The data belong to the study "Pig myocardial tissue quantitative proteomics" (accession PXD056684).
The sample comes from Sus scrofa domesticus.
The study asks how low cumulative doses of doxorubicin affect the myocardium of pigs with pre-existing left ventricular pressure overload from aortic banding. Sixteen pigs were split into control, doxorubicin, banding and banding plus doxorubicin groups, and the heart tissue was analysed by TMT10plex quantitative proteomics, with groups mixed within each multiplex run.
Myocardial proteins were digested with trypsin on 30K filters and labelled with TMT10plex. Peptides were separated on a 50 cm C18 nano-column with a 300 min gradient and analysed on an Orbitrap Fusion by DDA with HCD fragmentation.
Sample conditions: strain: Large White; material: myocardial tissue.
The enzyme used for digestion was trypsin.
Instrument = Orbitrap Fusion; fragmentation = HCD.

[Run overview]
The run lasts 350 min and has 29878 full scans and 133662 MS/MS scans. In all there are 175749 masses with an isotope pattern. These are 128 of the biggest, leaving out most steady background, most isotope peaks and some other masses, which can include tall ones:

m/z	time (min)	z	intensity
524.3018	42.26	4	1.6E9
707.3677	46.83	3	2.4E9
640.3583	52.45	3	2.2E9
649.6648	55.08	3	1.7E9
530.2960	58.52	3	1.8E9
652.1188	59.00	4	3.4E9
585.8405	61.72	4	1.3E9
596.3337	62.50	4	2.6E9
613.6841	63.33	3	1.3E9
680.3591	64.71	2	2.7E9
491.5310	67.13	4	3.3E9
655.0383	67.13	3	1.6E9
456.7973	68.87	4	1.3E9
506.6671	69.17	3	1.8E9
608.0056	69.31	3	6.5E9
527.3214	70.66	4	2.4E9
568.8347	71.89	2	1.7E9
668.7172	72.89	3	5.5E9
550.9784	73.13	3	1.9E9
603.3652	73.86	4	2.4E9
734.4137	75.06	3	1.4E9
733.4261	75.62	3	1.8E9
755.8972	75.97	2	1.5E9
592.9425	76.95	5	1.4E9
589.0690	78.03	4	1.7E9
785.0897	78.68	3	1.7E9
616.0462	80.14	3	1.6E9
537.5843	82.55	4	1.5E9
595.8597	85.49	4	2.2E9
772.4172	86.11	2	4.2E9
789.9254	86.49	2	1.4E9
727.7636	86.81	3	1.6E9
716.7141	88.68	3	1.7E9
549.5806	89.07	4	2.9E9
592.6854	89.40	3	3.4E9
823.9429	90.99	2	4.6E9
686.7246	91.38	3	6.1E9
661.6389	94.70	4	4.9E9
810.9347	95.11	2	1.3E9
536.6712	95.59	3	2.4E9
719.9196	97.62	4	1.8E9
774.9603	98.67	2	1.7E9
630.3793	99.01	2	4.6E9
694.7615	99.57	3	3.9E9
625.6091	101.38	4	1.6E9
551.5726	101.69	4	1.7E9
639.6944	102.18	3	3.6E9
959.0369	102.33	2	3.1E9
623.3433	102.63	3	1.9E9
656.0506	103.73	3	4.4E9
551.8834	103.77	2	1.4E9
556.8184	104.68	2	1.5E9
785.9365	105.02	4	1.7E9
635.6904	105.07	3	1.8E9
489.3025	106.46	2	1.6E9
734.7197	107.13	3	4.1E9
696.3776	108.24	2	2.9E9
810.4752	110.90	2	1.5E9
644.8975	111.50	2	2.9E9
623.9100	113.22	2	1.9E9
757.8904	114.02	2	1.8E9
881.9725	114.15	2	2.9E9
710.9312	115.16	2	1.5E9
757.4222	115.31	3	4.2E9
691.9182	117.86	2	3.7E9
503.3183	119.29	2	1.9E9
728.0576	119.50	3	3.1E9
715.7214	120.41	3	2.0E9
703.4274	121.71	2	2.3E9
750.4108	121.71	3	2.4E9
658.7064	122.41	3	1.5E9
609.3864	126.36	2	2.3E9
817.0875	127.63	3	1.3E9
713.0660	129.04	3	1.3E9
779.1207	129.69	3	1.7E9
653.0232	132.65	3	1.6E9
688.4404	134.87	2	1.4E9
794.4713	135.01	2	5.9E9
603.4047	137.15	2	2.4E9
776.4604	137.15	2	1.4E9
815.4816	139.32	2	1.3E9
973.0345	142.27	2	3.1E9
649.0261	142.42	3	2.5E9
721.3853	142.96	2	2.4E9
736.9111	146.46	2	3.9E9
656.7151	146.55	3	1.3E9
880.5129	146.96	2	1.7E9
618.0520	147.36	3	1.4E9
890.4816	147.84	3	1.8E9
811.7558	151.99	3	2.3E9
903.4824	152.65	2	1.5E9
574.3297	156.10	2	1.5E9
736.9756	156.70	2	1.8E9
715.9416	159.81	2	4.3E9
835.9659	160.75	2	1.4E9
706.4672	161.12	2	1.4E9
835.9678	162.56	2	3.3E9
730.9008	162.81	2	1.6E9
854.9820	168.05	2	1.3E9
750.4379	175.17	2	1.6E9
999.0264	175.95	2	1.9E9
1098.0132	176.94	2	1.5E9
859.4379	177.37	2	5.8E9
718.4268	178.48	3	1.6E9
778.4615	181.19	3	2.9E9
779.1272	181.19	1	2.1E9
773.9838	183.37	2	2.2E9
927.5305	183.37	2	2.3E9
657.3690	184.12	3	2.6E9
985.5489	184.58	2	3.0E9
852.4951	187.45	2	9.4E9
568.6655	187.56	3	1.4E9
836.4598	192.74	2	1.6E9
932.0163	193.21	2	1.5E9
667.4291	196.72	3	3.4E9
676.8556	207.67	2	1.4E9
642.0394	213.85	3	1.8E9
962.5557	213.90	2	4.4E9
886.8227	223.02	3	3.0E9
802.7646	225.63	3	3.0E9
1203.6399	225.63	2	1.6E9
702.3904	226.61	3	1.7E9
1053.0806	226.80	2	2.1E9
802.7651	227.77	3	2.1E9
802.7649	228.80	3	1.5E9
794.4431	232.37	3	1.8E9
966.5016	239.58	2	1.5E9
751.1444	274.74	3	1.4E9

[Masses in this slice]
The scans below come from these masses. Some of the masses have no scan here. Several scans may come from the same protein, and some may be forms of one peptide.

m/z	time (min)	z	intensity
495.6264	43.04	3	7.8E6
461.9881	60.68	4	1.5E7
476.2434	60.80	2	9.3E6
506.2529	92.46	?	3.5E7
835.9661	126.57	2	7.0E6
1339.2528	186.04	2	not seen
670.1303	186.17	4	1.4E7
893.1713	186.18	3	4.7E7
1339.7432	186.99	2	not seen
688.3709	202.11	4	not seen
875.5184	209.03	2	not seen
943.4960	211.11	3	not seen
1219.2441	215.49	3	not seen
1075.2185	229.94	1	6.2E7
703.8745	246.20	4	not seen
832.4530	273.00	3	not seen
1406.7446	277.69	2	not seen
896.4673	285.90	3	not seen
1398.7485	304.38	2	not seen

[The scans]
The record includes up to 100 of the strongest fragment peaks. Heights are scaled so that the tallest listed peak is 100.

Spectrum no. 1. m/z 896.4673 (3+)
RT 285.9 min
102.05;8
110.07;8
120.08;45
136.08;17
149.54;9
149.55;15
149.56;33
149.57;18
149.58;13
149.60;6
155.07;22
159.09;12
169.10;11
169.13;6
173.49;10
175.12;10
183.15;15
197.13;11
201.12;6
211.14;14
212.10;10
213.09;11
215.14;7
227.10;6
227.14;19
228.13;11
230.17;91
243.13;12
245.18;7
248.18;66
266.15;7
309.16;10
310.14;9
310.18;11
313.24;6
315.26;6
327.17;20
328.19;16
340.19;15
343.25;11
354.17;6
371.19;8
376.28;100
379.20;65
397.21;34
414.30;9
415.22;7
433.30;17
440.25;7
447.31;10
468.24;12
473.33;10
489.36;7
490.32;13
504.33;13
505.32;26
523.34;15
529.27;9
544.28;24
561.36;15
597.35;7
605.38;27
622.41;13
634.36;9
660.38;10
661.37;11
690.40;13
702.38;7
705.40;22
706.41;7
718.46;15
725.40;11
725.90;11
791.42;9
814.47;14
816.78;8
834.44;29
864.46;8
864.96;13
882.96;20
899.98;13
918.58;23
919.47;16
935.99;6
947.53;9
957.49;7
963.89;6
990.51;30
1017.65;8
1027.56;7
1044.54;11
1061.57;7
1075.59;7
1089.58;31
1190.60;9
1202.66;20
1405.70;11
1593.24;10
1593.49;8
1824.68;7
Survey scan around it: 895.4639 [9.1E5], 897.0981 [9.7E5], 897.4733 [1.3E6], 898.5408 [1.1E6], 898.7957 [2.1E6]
ID: [Acetyl]-ALTSFLPAPTQLSQDQLEAEEK[TMT6plex] 99%
Protein: SNW domain-containing protein 1 (SNW1, I3L897)
Explained peaks: imm(E) = 102.05, imm(F) = 120.08, b(2) = 227.14, whole tag = 230.17, PAP internal = 266.15, PTQ-H2O internal = 309.16, b(3)-H2O = 310.18, PTQ internal = 327.17, b(3) = 328.19, QLE internal = 371.19, y(1) = 376.28, b(4)-H2O = 397.21, b(4) = 415.22, PTQL internal = 440.25, y(2) = 505.32, b(5)-H2O = 544.28, y(3) = 634.36, y(4) = 705.40, y(5) = 834.44, y(6) = 947.53, y(7) = 1075.59, y(8) = 1190.60, y(10) = 1405.70

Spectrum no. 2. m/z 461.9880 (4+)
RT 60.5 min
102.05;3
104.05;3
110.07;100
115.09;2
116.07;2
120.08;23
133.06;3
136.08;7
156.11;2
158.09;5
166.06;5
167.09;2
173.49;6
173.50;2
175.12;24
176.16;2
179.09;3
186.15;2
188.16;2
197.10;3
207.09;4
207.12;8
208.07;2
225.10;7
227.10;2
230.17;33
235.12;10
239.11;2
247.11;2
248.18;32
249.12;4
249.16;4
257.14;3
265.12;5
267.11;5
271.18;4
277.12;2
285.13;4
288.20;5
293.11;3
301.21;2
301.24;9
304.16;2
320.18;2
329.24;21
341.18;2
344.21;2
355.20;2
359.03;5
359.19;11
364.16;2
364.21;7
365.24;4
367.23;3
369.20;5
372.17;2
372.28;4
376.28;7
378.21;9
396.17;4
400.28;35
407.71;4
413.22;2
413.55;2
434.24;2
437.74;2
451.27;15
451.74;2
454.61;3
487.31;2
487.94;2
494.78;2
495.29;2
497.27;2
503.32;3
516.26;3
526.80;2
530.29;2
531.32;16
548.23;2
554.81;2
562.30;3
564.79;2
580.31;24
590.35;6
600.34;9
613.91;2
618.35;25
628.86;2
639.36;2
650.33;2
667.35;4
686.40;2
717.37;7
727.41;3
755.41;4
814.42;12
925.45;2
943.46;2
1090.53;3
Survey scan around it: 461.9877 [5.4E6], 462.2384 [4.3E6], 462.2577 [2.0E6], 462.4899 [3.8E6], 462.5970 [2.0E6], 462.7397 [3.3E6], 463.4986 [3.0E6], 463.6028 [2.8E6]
ID: [TMT6plex]-VAMSHFEPHEYIR 99%
Protein: Aconitate hydratase, mitochondrial (ACO2, P16276)
Explained peaks: imm(E) = 102.05, imm(M) = 104.05, imm(H) = 110.07, imm(F) = 120.08, imm(Y) = 136.08, y(1)-NH3 = 158.09, y(1) = 175.12, SH-CO internal = 197.10, SH-H2O internal = 207.09, PH-CO internal = 207.12, SH internal = 225.10, EP internal = 227.10, whole tag = 230.17, PH internal = 235.12, HE-CO internal = 239.11, FE-CO internal = 249.12, HF-CO internal = 257.14, EY-CO internal = 265.12, HE internal = 267.11, y(2)-NH3 = 271.18, FE internal = 277.12, HF internal = 285.13, y(2) = 288.20, EY internal = 293.11, a(1) = 301.24, b(1) = 329.24, y(5)(2+) = 359.19, EPH internal = 364.16, b(5)-H2O(2+) = 369.20, SHF internal = 372.17, a(2) = 372.28, b(5)(2+) = 378.21, b(2) = 400.28, y(6)(2+) = 407.71, y(3)-NH3 = 434.24, y(3) = 451.27, b(6)(2+) = 451.74, a(3) = 503.32, b(7)(2+) = 516.26, b(3) = 531.32, y(4)-H2O = 562.30, b(8)(2+) = 564.79, y(4) = 580.31, a(4) = 590.35, b(4)-H2O = 600.34, b(4) = 618.35, y(5) = 717.37, a(5) = 727.41, b(5) = 755.41, y(6) = 814.42, y(7)-H2O = 925.45, y(7) = 943.46, y(8) = 1090.53

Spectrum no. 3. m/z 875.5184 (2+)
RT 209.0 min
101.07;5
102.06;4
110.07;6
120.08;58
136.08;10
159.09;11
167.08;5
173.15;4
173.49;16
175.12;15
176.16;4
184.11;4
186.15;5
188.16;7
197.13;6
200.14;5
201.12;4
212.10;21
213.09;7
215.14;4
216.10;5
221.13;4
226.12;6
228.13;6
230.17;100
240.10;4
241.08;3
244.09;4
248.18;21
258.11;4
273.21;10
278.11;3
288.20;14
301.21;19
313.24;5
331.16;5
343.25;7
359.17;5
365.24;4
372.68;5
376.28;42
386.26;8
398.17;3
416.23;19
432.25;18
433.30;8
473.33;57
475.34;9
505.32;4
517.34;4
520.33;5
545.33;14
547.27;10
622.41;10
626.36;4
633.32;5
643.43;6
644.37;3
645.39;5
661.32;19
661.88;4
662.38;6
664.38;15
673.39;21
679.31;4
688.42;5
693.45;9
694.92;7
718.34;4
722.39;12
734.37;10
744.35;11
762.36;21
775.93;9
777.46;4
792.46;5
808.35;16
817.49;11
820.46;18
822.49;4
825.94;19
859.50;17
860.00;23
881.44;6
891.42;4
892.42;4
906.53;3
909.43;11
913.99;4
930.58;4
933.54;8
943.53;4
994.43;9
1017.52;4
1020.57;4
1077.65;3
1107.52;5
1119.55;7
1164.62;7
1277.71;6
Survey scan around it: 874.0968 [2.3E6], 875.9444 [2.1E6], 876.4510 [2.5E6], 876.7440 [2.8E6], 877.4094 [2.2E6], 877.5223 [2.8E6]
ID: [TMT6plex]-AMLQFISSGLPK[TMT6plex] 99%
Protein: Aconitate hydratase, mitochondrial (ACO2, P16276)
Explained peaks: imm(Q) = 101.07, imm(F) = 120.08, whole tag = 230.17, a(1) = 273.21, b(1) = 301.21, y(1) = 376.28, b(2) = 432.25, y(2) = 473.33, a(3) = 517.34, b(3) = 545.33, y(4) = 643.43, a(4) = 645.39, b(4) = 673.39, a(5) = 792.46, y(6) = 817.49, b(5) = 820.46, y(7) = 930.58, b(6) = 933.54, b(7) = 1020.57, y(8) = 1077.65, b(9) = 1164.62, b(10) = 1277.71

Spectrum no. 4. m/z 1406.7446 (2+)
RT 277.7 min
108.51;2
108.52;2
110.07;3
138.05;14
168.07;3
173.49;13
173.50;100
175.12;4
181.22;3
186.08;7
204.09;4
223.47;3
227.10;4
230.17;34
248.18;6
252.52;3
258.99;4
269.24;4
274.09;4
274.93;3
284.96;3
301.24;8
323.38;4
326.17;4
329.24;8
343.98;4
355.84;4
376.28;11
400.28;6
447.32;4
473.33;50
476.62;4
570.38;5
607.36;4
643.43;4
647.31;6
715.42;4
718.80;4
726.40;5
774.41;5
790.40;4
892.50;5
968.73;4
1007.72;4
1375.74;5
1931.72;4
ID: [TMT6plex]-VAMQDATAQM[Oxidation]AMLQFISSGLPK[TMT6plex] 40% / [TMT6plex]-VAMQDATAQMAM[Oxidation]LQFISSGLPK[TMT6plex] 35% / [TMT6plex]-VAM[Oxidation]QDATAQMAMLQFISSGLPK[TMT6plex] 15%
Localization is not certain.
Protein: Aconitate hydratase, mitochondrial (ACO2, P16276)
Explained peaks for the leading candidate: whole tag = 230.17, a(1) = 301.24, b(1) = 329.24, y(1) = 376.28, b(2) = 400.28, y(2) = 473.33, y(4) = 643.43, b(5) = 774.41

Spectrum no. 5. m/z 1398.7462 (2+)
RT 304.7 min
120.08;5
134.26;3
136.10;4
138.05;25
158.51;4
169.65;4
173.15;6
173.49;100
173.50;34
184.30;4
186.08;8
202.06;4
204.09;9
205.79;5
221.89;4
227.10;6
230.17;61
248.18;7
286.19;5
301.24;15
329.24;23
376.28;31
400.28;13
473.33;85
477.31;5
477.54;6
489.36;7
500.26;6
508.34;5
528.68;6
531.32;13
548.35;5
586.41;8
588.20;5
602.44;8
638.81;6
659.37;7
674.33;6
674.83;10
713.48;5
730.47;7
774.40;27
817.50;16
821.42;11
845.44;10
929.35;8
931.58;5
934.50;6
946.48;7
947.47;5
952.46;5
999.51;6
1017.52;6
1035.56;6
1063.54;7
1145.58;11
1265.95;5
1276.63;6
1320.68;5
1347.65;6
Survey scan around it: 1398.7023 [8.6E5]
Relative to scan 3, the neutral mass is about 1046.46 Da heavier. Recurring here: that scan's y(1), y(2) and y(6). Shifted by that mass: that scan's b(1) to 1347.65 (b(11) here).
ID: [TMT6plex]-VAMQDATAQMAMLQFISSGLPK[TMT6plex] 99%
Protein: Aconitate hydratase, mitochondrial (ACO2, P16276)
Explained peaks: imm(F) = 120.08, whole tag = 230.17, a(1) = 301.24, b(1) = 329.24, y(1) = 376.28, b(2) = 400.28, y(2) = 473.33, b(3) = 531.32, y(3) = 586.41, b(4) = 659.37, y(5) = 730.47, b(5) = 774.40, y(6) = 817.50, b(6) = 845.44, b(7) = 946.48, b(8)-H2O = 999.51, b(8) = 1017.52, b(9) = 1145.58, b(10) = 1276.63, b(11) = 1347.65

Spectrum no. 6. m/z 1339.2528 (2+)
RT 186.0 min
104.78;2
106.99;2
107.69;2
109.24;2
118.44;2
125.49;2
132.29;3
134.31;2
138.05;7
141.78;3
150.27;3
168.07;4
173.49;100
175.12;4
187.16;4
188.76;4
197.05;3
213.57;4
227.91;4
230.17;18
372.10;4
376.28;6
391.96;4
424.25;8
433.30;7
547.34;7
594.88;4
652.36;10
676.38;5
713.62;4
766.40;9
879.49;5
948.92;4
ID: [TMT6plex]-GHLDNISNNLLIGAINIENGK[TMT6plex] 90%
Protein: a variant or close relative of Aconitate hydratase, mitochondrial (ACO2, P16276)
Explained peaks: whole tag = 230.17, y(1) = 376.28, b(2) = 424.25, y(2) = 433.30, y(3) = 547.34, b(4) = 652.36, y(4) = 676.38, b(5) = 766.40, b(6) = 879.49

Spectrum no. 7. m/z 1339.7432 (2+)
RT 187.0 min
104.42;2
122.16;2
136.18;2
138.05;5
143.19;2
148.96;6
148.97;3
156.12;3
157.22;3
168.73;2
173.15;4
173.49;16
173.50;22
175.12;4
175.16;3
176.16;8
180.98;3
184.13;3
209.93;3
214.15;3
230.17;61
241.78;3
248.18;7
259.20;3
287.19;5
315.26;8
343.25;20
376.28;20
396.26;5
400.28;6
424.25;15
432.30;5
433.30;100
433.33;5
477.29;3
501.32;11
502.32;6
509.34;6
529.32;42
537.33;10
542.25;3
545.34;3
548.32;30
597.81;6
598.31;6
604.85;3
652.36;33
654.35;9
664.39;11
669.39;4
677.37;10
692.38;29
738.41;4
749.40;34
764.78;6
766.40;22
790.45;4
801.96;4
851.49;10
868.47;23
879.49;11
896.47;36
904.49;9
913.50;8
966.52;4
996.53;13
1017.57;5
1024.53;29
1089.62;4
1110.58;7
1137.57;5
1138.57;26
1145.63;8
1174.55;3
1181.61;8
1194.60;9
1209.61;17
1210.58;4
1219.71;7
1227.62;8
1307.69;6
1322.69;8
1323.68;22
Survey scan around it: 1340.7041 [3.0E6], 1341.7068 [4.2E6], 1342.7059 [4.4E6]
Compared with scan 6, this peptide measures about 0.98 Da heavier. Recurring here: scan 6's b(2), b(4), b(5), b(6), y(1) and y(2). Shifted by that mass: that scan's y(3) to 548.32, y(4) to 677.37.
ID: [TMT6plex]-GHLDNISNNLLIGAINIEN[Deamidated]GK[TMT6plex] 99%
Protein: a variant or close relative of Aconitate hydratase, mitochondrial (ACO2, P16276)
Explained peaks: whole tag = 230.17, a(1) = 259.20, b(1) = 287.19, y(1) = 376.28, a(2) = 396.26, b(2) = 424.25, y(2) = 433.30, a(3) = 509.34, b(3) = 537.33, y(3) = 548.32, b(4) = 652.36, b(10)(2+) = 654.35, y(4) = 677.37, a(5) = 738.41, b(5) = 766.40, y(5) = 790.45, a(6) = 851.49, b(6) = 879.49, y(6) = 904.49, b(7) = 966.52, y(7) = 1017.57, y(9) = 1145.63, b(9) = 1194.60, b(10) = 1307.69

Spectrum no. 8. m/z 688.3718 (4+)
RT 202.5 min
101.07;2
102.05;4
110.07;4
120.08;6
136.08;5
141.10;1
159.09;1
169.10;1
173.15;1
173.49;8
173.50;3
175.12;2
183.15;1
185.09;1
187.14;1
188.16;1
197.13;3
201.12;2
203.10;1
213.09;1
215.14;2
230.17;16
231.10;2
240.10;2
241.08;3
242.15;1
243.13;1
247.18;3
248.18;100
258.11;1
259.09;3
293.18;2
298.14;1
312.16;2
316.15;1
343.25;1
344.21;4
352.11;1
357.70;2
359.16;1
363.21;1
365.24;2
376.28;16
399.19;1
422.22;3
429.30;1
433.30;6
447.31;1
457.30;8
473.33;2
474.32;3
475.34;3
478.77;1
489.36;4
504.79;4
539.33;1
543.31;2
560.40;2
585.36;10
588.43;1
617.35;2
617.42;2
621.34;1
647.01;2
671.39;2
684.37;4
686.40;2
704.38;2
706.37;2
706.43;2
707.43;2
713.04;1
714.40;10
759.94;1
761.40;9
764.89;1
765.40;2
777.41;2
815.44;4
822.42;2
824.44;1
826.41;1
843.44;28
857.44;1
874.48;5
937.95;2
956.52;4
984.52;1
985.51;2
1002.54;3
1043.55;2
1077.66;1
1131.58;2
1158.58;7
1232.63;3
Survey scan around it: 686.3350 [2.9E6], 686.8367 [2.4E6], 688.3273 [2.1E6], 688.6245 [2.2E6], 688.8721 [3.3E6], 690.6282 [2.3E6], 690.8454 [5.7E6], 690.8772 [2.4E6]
ID: [TMT6plex]-C[Carbamidomethyl]RAPEVSQHVYQAYETILK[TMT6plex] 90%
Protein: AP complex subunit beta (A0A480P8Y4)
Explained peaks: imm(Q) = 101.07, imm(E) = 102.05, imm(H) = 110.07, imm(Y) = 136.08, whole tag = 230.17, b(4)(2+) = 357.70, y(1) = 376.28, b(5)(2+) = 422.22, y(2) = 489.36, b(3) = 617.35, a(4) = 686.40, b(4) = 714.40, a(5) = 815.44, b(5)-NH3 = 826.41, b(5) = 843.44, b(17)(2+) = 1131.58

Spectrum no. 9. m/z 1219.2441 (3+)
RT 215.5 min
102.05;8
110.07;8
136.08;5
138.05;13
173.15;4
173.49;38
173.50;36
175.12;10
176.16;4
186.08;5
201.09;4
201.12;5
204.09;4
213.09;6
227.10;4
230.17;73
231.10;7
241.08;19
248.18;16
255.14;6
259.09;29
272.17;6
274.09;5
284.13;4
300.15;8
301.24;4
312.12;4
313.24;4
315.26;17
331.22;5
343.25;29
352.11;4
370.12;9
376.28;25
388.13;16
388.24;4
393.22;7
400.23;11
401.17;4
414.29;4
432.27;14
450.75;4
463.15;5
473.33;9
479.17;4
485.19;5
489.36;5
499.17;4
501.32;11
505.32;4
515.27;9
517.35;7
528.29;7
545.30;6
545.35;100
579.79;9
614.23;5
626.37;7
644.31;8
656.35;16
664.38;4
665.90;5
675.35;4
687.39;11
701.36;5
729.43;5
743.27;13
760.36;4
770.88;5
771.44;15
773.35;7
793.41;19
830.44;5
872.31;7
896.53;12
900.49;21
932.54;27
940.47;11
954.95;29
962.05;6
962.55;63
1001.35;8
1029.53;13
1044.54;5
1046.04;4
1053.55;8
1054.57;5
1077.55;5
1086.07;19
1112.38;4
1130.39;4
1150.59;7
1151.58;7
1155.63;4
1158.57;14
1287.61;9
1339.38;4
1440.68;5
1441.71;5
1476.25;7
ID: [TMT6plex]-TTIPEEEEEEEEAAEVAVEEELFHQQGAPR with an M+1 precursor 99%
Protein: Lamin-B1 (LMNB1, A0A4X1UHX7)
Explained peaks: imm(E) = 102.05, imm(H) = 110.07, y(1) = 175.12, whole tag = 230.17, y(2)-NH3 = 255.14, y(2) = 272.17, AEV internal = 300.15, b(1) = 331.22, EEE-H2O internal = 370.12, EEE internal = 388.13, y(4) = 400.23, EEAA internal = 401.17, b(2) = 432.27, PEEE internal = 485.19, a(3) = 517.35, y(5) = 528.29, b(3) = 545.35, PEEEE internal = 614.23, y(6) = 656.35, PEEEEE internal = 743.27, b(5) = 771.44, y(7) = 793.41, b(6) = 900.49, y(8) = 940.47, b(7) = 1029.53, y(9) = 1053.55, b(8) = 1158.57, b(9) = 1287.61, y(12) = 1440.68

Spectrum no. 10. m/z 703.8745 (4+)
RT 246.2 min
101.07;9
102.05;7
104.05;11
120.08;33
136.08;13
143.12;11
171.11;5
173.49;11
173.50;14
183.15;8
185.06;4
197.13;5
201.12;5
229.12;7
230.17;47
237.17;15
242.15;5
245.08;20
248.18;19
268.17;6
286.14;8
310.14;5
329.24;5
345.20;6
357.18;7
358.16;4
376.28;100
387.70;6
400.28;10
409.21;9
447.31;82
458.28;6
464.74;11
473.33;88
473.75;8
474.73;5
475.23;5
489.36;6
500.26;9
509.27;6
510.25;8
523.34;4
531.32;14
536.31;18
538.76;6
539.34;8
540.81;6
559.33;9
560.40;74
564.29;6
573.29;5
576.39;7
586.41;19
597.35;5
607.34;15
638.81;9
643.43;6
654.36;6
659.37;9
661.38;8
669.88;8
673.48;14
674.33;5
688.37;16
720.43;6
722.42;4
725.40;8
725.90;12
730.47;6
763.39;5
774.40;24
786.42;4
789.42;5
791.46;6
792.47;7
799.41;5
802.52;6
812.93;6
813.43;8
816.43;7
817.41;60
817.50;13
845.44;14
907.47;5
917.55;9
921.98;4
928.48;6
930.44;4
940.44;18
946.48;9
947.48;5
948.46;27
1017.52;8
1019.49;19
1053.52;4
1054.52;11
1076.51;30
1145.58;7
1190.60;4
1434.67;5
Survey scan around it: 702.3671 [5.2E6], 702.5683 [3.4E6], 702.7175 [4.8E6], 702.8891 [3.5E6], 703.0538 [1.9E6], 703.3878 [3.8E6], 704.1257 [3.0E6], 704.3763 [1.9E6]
Against scan 5, this peptide measures about 15.99 Da heavier. Recurring here: scan 5's b(7), b(8), b(9), y(1), y(2), y(3), y(5) and y(6).
ID: [TMT6plex]-VAMQDATAQMAM[Oxidation]LQFISSGLPK[TMT6plex] 95%
Protein: Aconitate hydratase, mitochondrial (ACO2, P16276)
Explained peaks: imm(Q) = 101.07, imm(M) = 104.05, imm(F) = 120.08, whole tag = 230.17, y(2)(2+) = 237.17, GLP internal = 268.17, b(1) = 329.24, y(1) = 376.28, b(2) = 400.28, y(2) = 473.33, b(3) = 531.32, y(3) = 586.41, y(4) = 643.43, b(4) = 659.37, y(5) = 730.47, b(5) = 774.40, y(6) = 817.50, b(6) = 845.44, b(7)-H2O = 928.48, b(7) = 946.48, b(8) = 1017.52, b(9) = 1145.58

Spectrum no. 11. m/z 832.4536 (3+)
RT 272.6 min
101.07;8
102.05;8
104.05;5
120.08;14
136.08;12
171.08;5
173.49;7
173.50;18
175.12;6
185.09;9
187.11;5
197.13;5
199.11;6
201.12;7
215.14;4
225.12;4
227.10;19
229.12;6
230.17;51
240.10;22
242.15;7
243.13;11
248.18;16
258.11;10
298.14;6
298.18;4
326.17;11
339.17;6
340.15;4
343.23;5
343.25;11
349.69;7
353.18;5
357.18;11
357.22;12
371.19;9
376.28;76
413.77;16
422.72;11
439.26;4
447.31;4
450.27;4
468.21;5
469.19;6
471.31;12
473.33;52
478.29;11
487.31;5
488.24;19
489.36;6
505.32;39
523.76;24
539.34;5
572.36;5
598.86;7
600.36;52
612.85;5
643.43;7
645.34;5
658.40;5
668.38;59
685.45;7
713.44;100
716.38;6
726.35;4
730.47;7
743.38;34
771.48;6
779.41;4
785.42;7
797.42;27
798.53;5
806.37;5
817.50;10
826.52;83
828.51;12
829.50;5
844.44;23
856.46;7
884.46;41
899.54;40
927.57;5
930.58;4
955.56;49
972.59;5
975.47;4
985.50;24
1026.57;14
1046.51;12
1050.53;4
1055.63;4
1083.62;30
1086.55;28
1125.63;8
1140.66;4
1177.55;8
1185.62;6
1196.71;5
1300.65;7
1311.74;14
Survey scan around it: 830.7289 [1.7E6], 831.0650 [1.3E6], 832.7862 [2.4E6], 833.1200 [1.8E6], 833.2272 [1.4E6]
Against scan 5, the neutral mass is about 301.14 Da lighter. The peaks in common include that scan's y(1), y(2), y(5) and y(6). Moved by the same mass: that scan's b(7) to 645.34 (b(4) here), b(8) to 716.38 (b(5) here), b(9) to 844.44 (b(6) here), b(10) to 975.47 (b(7) here), b(11) to 1046.51 (b(8) here).
ID: [TMT6plex]-QDATAQMAMLQFISSGLPK[TMT6plex] 98%
Protein: Aconitate hydratase, mitochondrial (ACO2, P16276)
Explained peaks: imm(Q) = 101.07, imm(M) = 104.05, imm(F) = 120.08, whole tag = 230.17, y(5)-NH3(2+) = 357.22, y(1) = 376.28, y(2) = 473.33, y(4) = 643.43, b(4) = 645.34, y(5)-NH3 = 713.44, b(5) = 716.38, y(5) = 730.47, y(6) = 817.50, b(6) = 844.44, y(7) = 930.58, b(7) = 975.47, b(8) = 1046.51, b(9) = 1177.55

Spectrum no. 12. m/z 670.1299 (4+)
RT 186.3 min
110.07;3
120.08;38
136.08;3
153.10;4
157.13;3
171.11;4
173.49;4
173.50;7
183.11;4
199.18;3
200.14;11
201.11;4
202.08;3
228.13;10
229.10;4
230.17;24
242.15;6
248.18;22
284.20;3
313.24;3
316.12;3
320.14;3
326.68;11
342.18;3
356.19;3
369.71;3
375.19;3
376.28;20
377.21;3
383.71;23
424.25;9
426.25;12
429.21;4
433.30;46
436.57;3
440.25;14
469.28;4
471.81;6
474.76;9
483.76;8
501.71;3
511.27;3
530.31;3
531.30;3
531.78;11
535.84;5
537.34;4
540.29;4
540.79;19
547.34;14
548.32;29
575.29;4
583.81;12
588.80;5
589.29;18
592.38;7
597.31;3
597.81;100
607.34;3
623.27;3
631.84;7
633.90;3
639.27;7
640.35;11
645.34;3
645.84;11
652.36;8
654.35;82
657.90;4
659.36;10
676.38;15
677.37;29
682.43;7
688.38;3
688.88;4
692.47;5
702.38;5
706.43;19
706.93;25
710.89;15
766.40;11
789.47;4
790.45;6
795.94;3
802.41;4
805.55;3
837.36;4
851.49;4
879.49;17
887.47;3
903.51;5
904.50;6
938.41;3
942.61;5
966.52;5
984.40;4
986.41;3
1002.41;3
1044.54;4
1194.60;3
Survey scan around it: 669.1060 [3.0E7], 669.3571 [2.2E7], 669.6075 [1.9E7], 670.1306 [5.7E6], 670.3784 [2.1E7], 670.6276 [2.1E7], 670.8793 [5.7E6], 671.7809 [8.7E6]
The same neutral mass as scan 6, in a different charge state and at about the same time. Shared peaks include that scan's b(2), b(4), b(5), b(6), y(1), y(2), y(3) and y(4).
ID: [TMT6plex]-GHLDNISNNLLIGAINIENGK[TMT6plex] 99%
Protein: a variant or close relative of Aconitate hydratase, mitochondrial (ACO2, P16276)
Explained peaks: imm(H) = 110.07, IG internal = 171.11, NI-CO internal = 200.14, SN internal = 202.08, NI internal = 228.13, whole tag = 230.17, IGA internal = 242.15, LIG internal = 284.20, SNN internal = 316.12, b(4)(2+) = 326.68, GAIN internal = 356.19, b(5)-NH3(2+) = 375.19, y(1) = 376.28, b(5)(2+) = 383.71, b(2) = 424.25, NISN internal = 429.21, y(2) = 433.30, b(6)(2+) = 440.25, b(7)-H2O(2+) = 474.76, b(7)(2+) = 483.76, y(3)-NH3 = 530.31, b(8)-H2O(2+) = 531.78, b(3) = 537.34, b(8)(2+) = 540.79, y(3) = 547.34, b(9)-H2O(2+) = 588.80, b(9)-NH3(2+) = 589.29, b(9)(2+) = 597.81, b(10)-H2O(2+) = 645.34, b(10)-NH3(2+) = 645.84, b(4) = 652.36, b(10)(2+) = 654.35, y(4)-NH3 = 659.36, y(4) = 676.38, b(11)-NH3(2+) = 702.38, b(11)(2+) = 710.89, b(5) = 766.40, y(5) = 789.47, b(13)(2+) = 795.94, a(6) = 851.49, b(6) = 879.49, y(6) = 903.51, b(7) = 966.52, b(9) = 1194.60

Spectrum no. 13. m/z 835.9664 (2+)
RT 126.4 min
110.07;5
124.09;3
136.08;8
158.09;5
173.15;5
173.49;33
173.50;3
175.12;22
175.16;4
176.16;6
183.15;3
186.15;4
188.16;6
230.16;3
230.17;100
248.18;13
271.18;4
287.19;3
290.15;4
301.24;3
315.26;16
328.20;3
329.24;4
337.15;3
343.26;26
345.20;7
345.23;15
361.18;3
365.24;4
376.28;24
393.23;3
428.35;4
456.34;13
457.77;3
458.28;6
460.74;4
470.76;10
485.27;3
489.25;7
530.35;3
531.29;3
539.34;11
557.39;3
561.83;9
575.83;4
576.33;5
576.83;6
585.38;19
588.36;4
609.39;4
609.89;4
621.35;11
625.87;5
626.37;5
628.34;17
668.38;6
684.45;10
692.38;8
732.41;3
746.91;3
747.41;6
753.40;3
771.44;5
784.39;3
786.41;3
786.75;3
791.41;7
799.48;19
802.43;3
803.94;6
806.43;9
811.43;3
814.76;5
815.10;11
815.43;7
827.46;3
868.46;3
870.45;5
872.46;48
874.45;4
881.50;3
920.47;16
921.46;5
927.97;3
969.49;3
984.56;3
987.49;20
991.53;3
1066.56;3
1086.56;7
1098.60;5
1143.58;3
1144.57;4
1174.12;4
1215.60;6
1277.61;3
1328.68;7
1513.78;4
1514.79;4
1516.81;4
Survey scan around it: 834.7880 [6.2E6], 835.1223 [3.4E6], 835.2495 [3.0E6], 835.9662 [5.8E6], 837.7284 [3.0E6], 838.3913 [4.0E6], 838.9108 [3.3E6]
ID: [TMT6plex]-LIEVN[Deamidated]GQNVEGLR 99%
Protein: NHERF family PDZ scaffold protein 2 (NHERF2, A0A4X1VZQ0)
Explained peaks: y(1)-NH3 = 158.09, y(1) = 175.12, whole tag = 230.17, y(2)-NH3 = 271.18, a(1) = 315.26, y(3)-NH3 = 328.20, b(1) = 343.26, y(3) = 345.23, a(2) = 428.35, b(2) = 456.34, a(3) = 557.39, b(3) = 585.38, b(4) = 684.45, b(5) = 799.48, y(7) = 815.43, precursor-NH3(2+) = 827.46, y(8) = 872.46, b(7) = 984.56, y(9) = 987.49, y(10) = 1086.56, b(8) = 1098.60, y(11) = 1215.60, y(12) = 1328.68

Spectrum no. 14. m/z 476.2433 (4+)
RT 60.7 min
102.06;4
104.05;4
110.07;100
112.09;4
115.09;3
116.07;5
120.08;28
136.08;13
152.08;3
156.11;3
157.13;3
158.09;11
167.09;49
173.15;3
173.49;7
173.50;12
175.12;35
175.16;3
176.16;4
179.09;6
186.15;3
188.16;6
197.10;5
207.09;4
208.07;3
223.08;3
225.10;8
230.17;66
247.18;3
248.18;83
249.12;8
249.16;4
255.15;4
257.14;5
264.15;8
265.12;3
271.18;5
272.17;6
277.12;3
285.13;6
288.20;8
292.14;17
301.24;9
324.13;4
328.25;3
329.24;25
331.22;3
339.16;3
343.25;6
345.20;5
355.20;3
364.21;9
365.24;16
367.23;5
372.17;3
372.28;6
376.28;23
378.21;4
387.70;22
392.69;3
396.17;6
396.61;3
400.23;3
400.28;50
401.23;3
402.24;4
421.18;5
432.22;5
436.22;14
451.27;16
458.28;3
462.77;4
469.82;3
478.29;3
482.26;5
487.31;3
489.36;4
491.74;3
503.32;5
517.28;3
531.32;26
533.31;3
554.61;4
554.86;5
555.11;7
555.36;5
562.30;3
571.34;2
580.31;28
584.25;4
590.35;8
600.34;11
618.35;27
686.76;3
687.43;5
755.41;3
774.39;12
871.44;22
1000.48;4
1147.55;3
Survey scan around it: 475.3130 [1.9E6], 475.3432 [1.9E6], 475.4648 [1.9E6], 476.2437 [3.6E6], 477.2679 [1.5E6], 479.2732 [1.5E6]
Relative to scan 2, the neutral mass is about 57.02 Da heavier. The peaks in common include that scan's b(3), b(4), b(5), b(5)(2+), y(1), y(2), y(3) and y(4). Shifted by that mass, divided by the ion's charge: that scan's y(5) to 774.39, y(5)(2+) to 387.70, y(6) to 871.44, y(6)(2+) to 436.22, y(7) to 1000.48.
ID: [TMT6plex]-VAMSHFEPH[Carbamidomethyl]EYIR 75%
Protein: Aconitate hydratase, mitochondrial (ACO2, P16276), if the peptide is right
Explained peaks: imm(E) = 102.06, imm(M) = 104.05, imm(H) = 110.07, imm(R-NH3) = 112.09, imm(F) = 120.08, imm(Y) = 136.08, y(1)-NH3 = 158.09, y(1) = 175.12, SH-CO internal = 197.10, SH-H2O internal = 207.09, SH internal = 225.10, whole tag = 230.17, FE-CO internal = 249.12, HF-CO internal = 257.14, PH[Carbamidomethyl]-CO internal = 264.15, y(2)-NH3 = 271.18, FE internal = 277.12, HF internal = 285.13, y(2) = 288.20, PH[Carbamidomethyl] internal = 292.14, a(1) = 301.24, H[Carbamidomethyl]E internal = 324.13, b(1) = 329.24, SHF internal = 372.17, a(2) = 372.28, b(5)(2+) = 378.21, y(5)(2+) = 387.70, b(2) = 400.28, EPH[Carbamidomethyl] internal = 421.18, y(6)(2+) = 436.22, y(3) = 451.27, y(7)-H2O(2+) = 491.74, a(3) = 503.32, b(3) = 531.32, y(4)-H2O = 562.30, y(4) = 580.31, PH[Carbamidomethyl]EY internal = 584.25, a(4) = 590.35, b(4)-H2O = 600.34, b(4) = 618.35, b(5) = 755.41, y(5) = 774.39, y(6) = 871.44, y(7) = 1000.48, y(8) = 1147.55

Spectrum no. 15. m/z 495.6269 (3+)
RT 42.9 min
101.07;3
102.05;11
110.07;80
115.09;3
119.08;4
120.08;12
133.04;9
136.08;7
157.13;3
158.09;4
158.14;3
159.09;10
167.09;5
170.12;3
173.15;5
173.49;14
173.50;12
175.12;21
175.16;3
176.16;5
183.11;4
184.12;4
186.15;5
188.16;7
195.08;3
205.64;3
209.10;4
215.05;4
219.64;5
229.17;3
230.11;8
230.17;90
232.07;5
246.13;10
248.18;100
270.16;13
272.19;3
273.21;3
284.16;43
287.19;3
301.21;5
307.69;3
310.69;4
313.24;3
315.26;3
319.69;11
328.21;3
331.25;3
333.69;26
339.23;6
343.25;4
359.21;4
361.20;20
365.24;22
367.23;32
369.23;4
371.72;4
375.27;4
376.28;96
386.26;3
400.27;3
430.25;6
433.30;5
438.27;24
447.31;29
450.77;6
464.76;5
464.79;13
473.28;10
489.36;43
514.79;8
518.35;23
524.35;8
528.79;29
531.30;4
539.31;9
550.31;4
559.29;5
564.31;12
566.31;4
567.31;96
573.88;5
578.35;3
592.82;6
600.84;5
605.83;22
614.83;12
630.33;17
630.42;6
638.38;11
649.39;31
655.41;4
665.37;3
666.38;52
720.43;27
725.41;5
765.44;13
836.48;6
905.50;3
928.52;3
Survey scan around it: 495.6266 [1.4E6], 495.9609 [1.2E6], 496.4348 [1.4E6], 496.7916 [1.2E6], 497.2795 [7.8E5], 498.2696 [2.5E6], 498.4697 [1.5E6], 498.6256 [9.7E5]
ID: [TMT6plex]-HAEVVAC[Carbamidomethyl]IK[TMT6plex] 99%
Protein: NHERF family PDZ scaffold protein 2 (NHERF2, A0A4X1VZQ0)
Explained peaks: imm(E) = 102.05, imm(H) = 110.07, imm(C(cam)) = 133.04, b(1)(2+) = 184.12, b(2)(2+) = 219.64, whole tag = 230.17, AC[Carbamidomethyl] internal = 232.07, b(3)(2+) = 284.16, b(4)(2+) = 333.69, a(1) = 339.23, b(1) = 367.23, y(1) = 376.28, b(2) = 438.27, y(2) = 489.36, a(3) = 539.31, b(3) = 567.31, a(4) = 638.38, y(3) = 649.39, b(4) = 666.38, y(4) = 720.43, b(5) = 765.44, b(6) = 836.48

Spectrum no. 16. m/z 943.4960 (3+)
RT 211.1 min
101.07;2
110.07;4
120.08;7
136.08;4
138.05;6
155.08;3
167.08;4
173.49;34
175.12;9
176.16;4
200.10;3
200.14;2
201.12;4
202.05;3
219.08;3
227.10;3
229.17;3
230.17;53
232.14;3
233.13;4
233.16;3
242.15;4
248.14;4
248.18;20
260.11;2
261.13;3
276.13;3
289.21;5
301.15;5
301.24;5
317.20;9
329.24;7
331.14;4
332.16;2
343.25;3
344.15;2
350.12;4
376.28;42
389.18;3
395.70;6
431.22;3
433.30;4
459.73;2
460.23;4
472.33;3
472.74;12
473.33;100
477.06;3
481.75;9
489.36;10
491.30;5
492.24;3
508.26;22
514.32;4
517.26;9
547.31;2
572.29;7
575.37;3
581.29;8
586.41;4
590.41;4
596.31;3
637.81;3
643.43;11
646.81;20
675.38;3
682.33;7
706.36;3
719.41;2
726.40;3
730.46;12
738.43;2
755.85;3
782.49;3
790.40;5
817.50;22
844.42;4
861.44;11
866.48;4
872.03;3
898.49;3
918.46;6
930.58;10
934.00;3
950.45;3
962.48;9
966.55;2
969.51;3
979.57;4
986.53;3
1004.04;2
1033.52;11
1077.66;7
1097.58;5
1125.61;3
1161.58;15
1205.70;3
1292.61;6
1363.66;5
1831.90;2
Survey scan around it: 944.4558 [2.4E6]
Relative to scan 10, the neutral mass is about 16.00 Da heavier. The peaks in common include scan 10's b(1), y(1), y(2), y(3), y(4), y(5) and y(6). Shifted by that mass: scan 10's b(3) to 547.31, b(5) to 790.40, b(6) to 861.44, b(7) to 962.48, b(8) to 1033.52.
ID: [TMT6plex]-VAM[Oxidation]QDATAQMAM[Oxidation]LQFISSGLPK[TMT6plex] 99%
Protein: Aconitate hydratase, mitochondrial (ACO2, P16276)
Explained peaks: imm(Q) = 101.07, imm(F) = 120.08, AQ internal = 200.10, IS internal = 201.12, AM[Oxidation] internal = 219.08, whole tag = 230.17, M[Oxidation]L-CO internal = 233.13, LQ internal = 242.15, QF-CO internal = 248.14, QM internal = 260.11, M[Oxidation]L internal = 261.13, QF internal = 276.13, TAQ internal = 301.15, a(1) = 301.24, b(1) = 329.24, AQM internal = 331.14, AM[Oxidation]L internal = 332.16, MAM[Oxidation] internal = 350.12, y(1) = 376.28, M[Oxidation]LQ internal = 389.18, y(2) = 473.33, b(3) = 547.31, y(3) = 586.41, y(4) = 643.43, b(5)-CH4SO = 726.40, y(5) = 730.46, b(5) = 790.40, y(6) = 817.50, b(6) = 861.44, y(14)-CH4SO(2+) = 866.48, y(14)(2+) = 898.49, y(7) = 930.58, y(15)(2+) = 934.00, b(7) = 962.48, b(8) = 1033.52, y(8) = 1077.66, b(9)-CH4SO = 1097.58, b(9) = 1161.58, y(9) = 1205.70, b(10) = 1292.61, b(11) = 1363.66

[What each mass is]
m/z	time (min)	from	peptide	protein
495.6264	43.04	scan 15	[TMT6plex]-HAEVVAC[Carbamidomethyl]IK[TMT6plex]	NHERF2
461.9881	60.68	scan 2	[TMT6plex]-VAMSHFEPHEYIR	ACO2
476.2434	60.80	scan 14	[TMT6plex]-VAMSHFEPH[Carbamidomethyl]EYIR (uncertain)	ACO2, if the peptide is right
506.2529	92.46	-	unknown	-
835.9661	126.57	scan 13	[TMT6plex]-LIEVN[Deamidated]GQNVEGLR	NHERF2
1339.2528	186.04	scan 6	[TMT6plex]-GHLDNISNNLLIGAINIENGK[TMT6plex]	a variant or close relative of ACO2
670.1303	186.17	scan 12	[TMT6plex]-GHLDNISNNLLIGAINIENGK[TMT6plex]	a variant or close relative of ACO2
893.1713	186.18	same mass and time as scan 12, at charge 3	[TMT6plex]-GHLDNISNNLLIGAINIENGK[TMT6plex]	a variant or close relative of ACO2
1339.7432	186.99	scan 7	[TMT6plex]-GHLDNISNNLLIGAINIEN[Deamidated]GK[TMT6plex]	a variant or close relative of ACO2
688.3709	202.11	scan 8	[TMT6plex]-C[Carbamidomethyl]RAPEVSQHVYQAYETILK[TMT6plex]	AP complex subunit beta (A0A480P8Y4)
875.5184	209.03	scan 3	[TMT6plex]-AMLQFISSGLPK[TMT6plex]	ACO2
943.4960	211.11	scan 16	[TMT6plex]-VAM[Oxidation]QDATAQMAM[Oxidation]LQFISSGLPK[TMT6plex]	ACO2
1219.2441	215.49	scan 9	[TMT6plex]-TTIPEEEEEEEEAAEVAVEEELFHQQGAPR with an M+1 precursor	LMNB1
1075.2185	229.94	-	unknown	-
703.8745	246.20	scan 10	[TMT6plex]-VAMQDATAQMAM[Oxidation]LQFISSGLPK[TMT6plex]	ACO2
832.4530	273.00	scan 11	[TMT6plex]-QDATAQMAMLQFISSGLPK[TMT6plex]	ACO2
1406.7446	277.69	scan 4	[TMT6plex]-VAMQDATAQM[Oxidation]AMLQFISSGLPK[TMT6plex] (site uncertain)	ACO2
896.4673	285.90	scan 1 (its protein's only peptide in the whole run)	[Acetyl]-ALTSFLPAPTQLSQDQLEAEEK[TMT6plex]	SNW1 (rests on one peptide)
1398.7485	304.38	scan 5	[TMT6plex]-VAMQDATAQMAMLQFISSGLPK[TMT6plex]	ACO2

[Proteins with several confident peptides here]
- Scans 2, 3, 4, 5, 6, 7, 10, 11, 12 and 16: 5 peptides of Aconitate hydratase, mitochondrial (ACO2, P16276) or of its close relatives. Scan 14 may belong here too.
- Scans 13 and 15: 2 peptides of NHERF family PDZ scaffold protein 2 (NHERF2, A0A4X1VZQ0). These scans cover residues 391-412 of its 532 residues.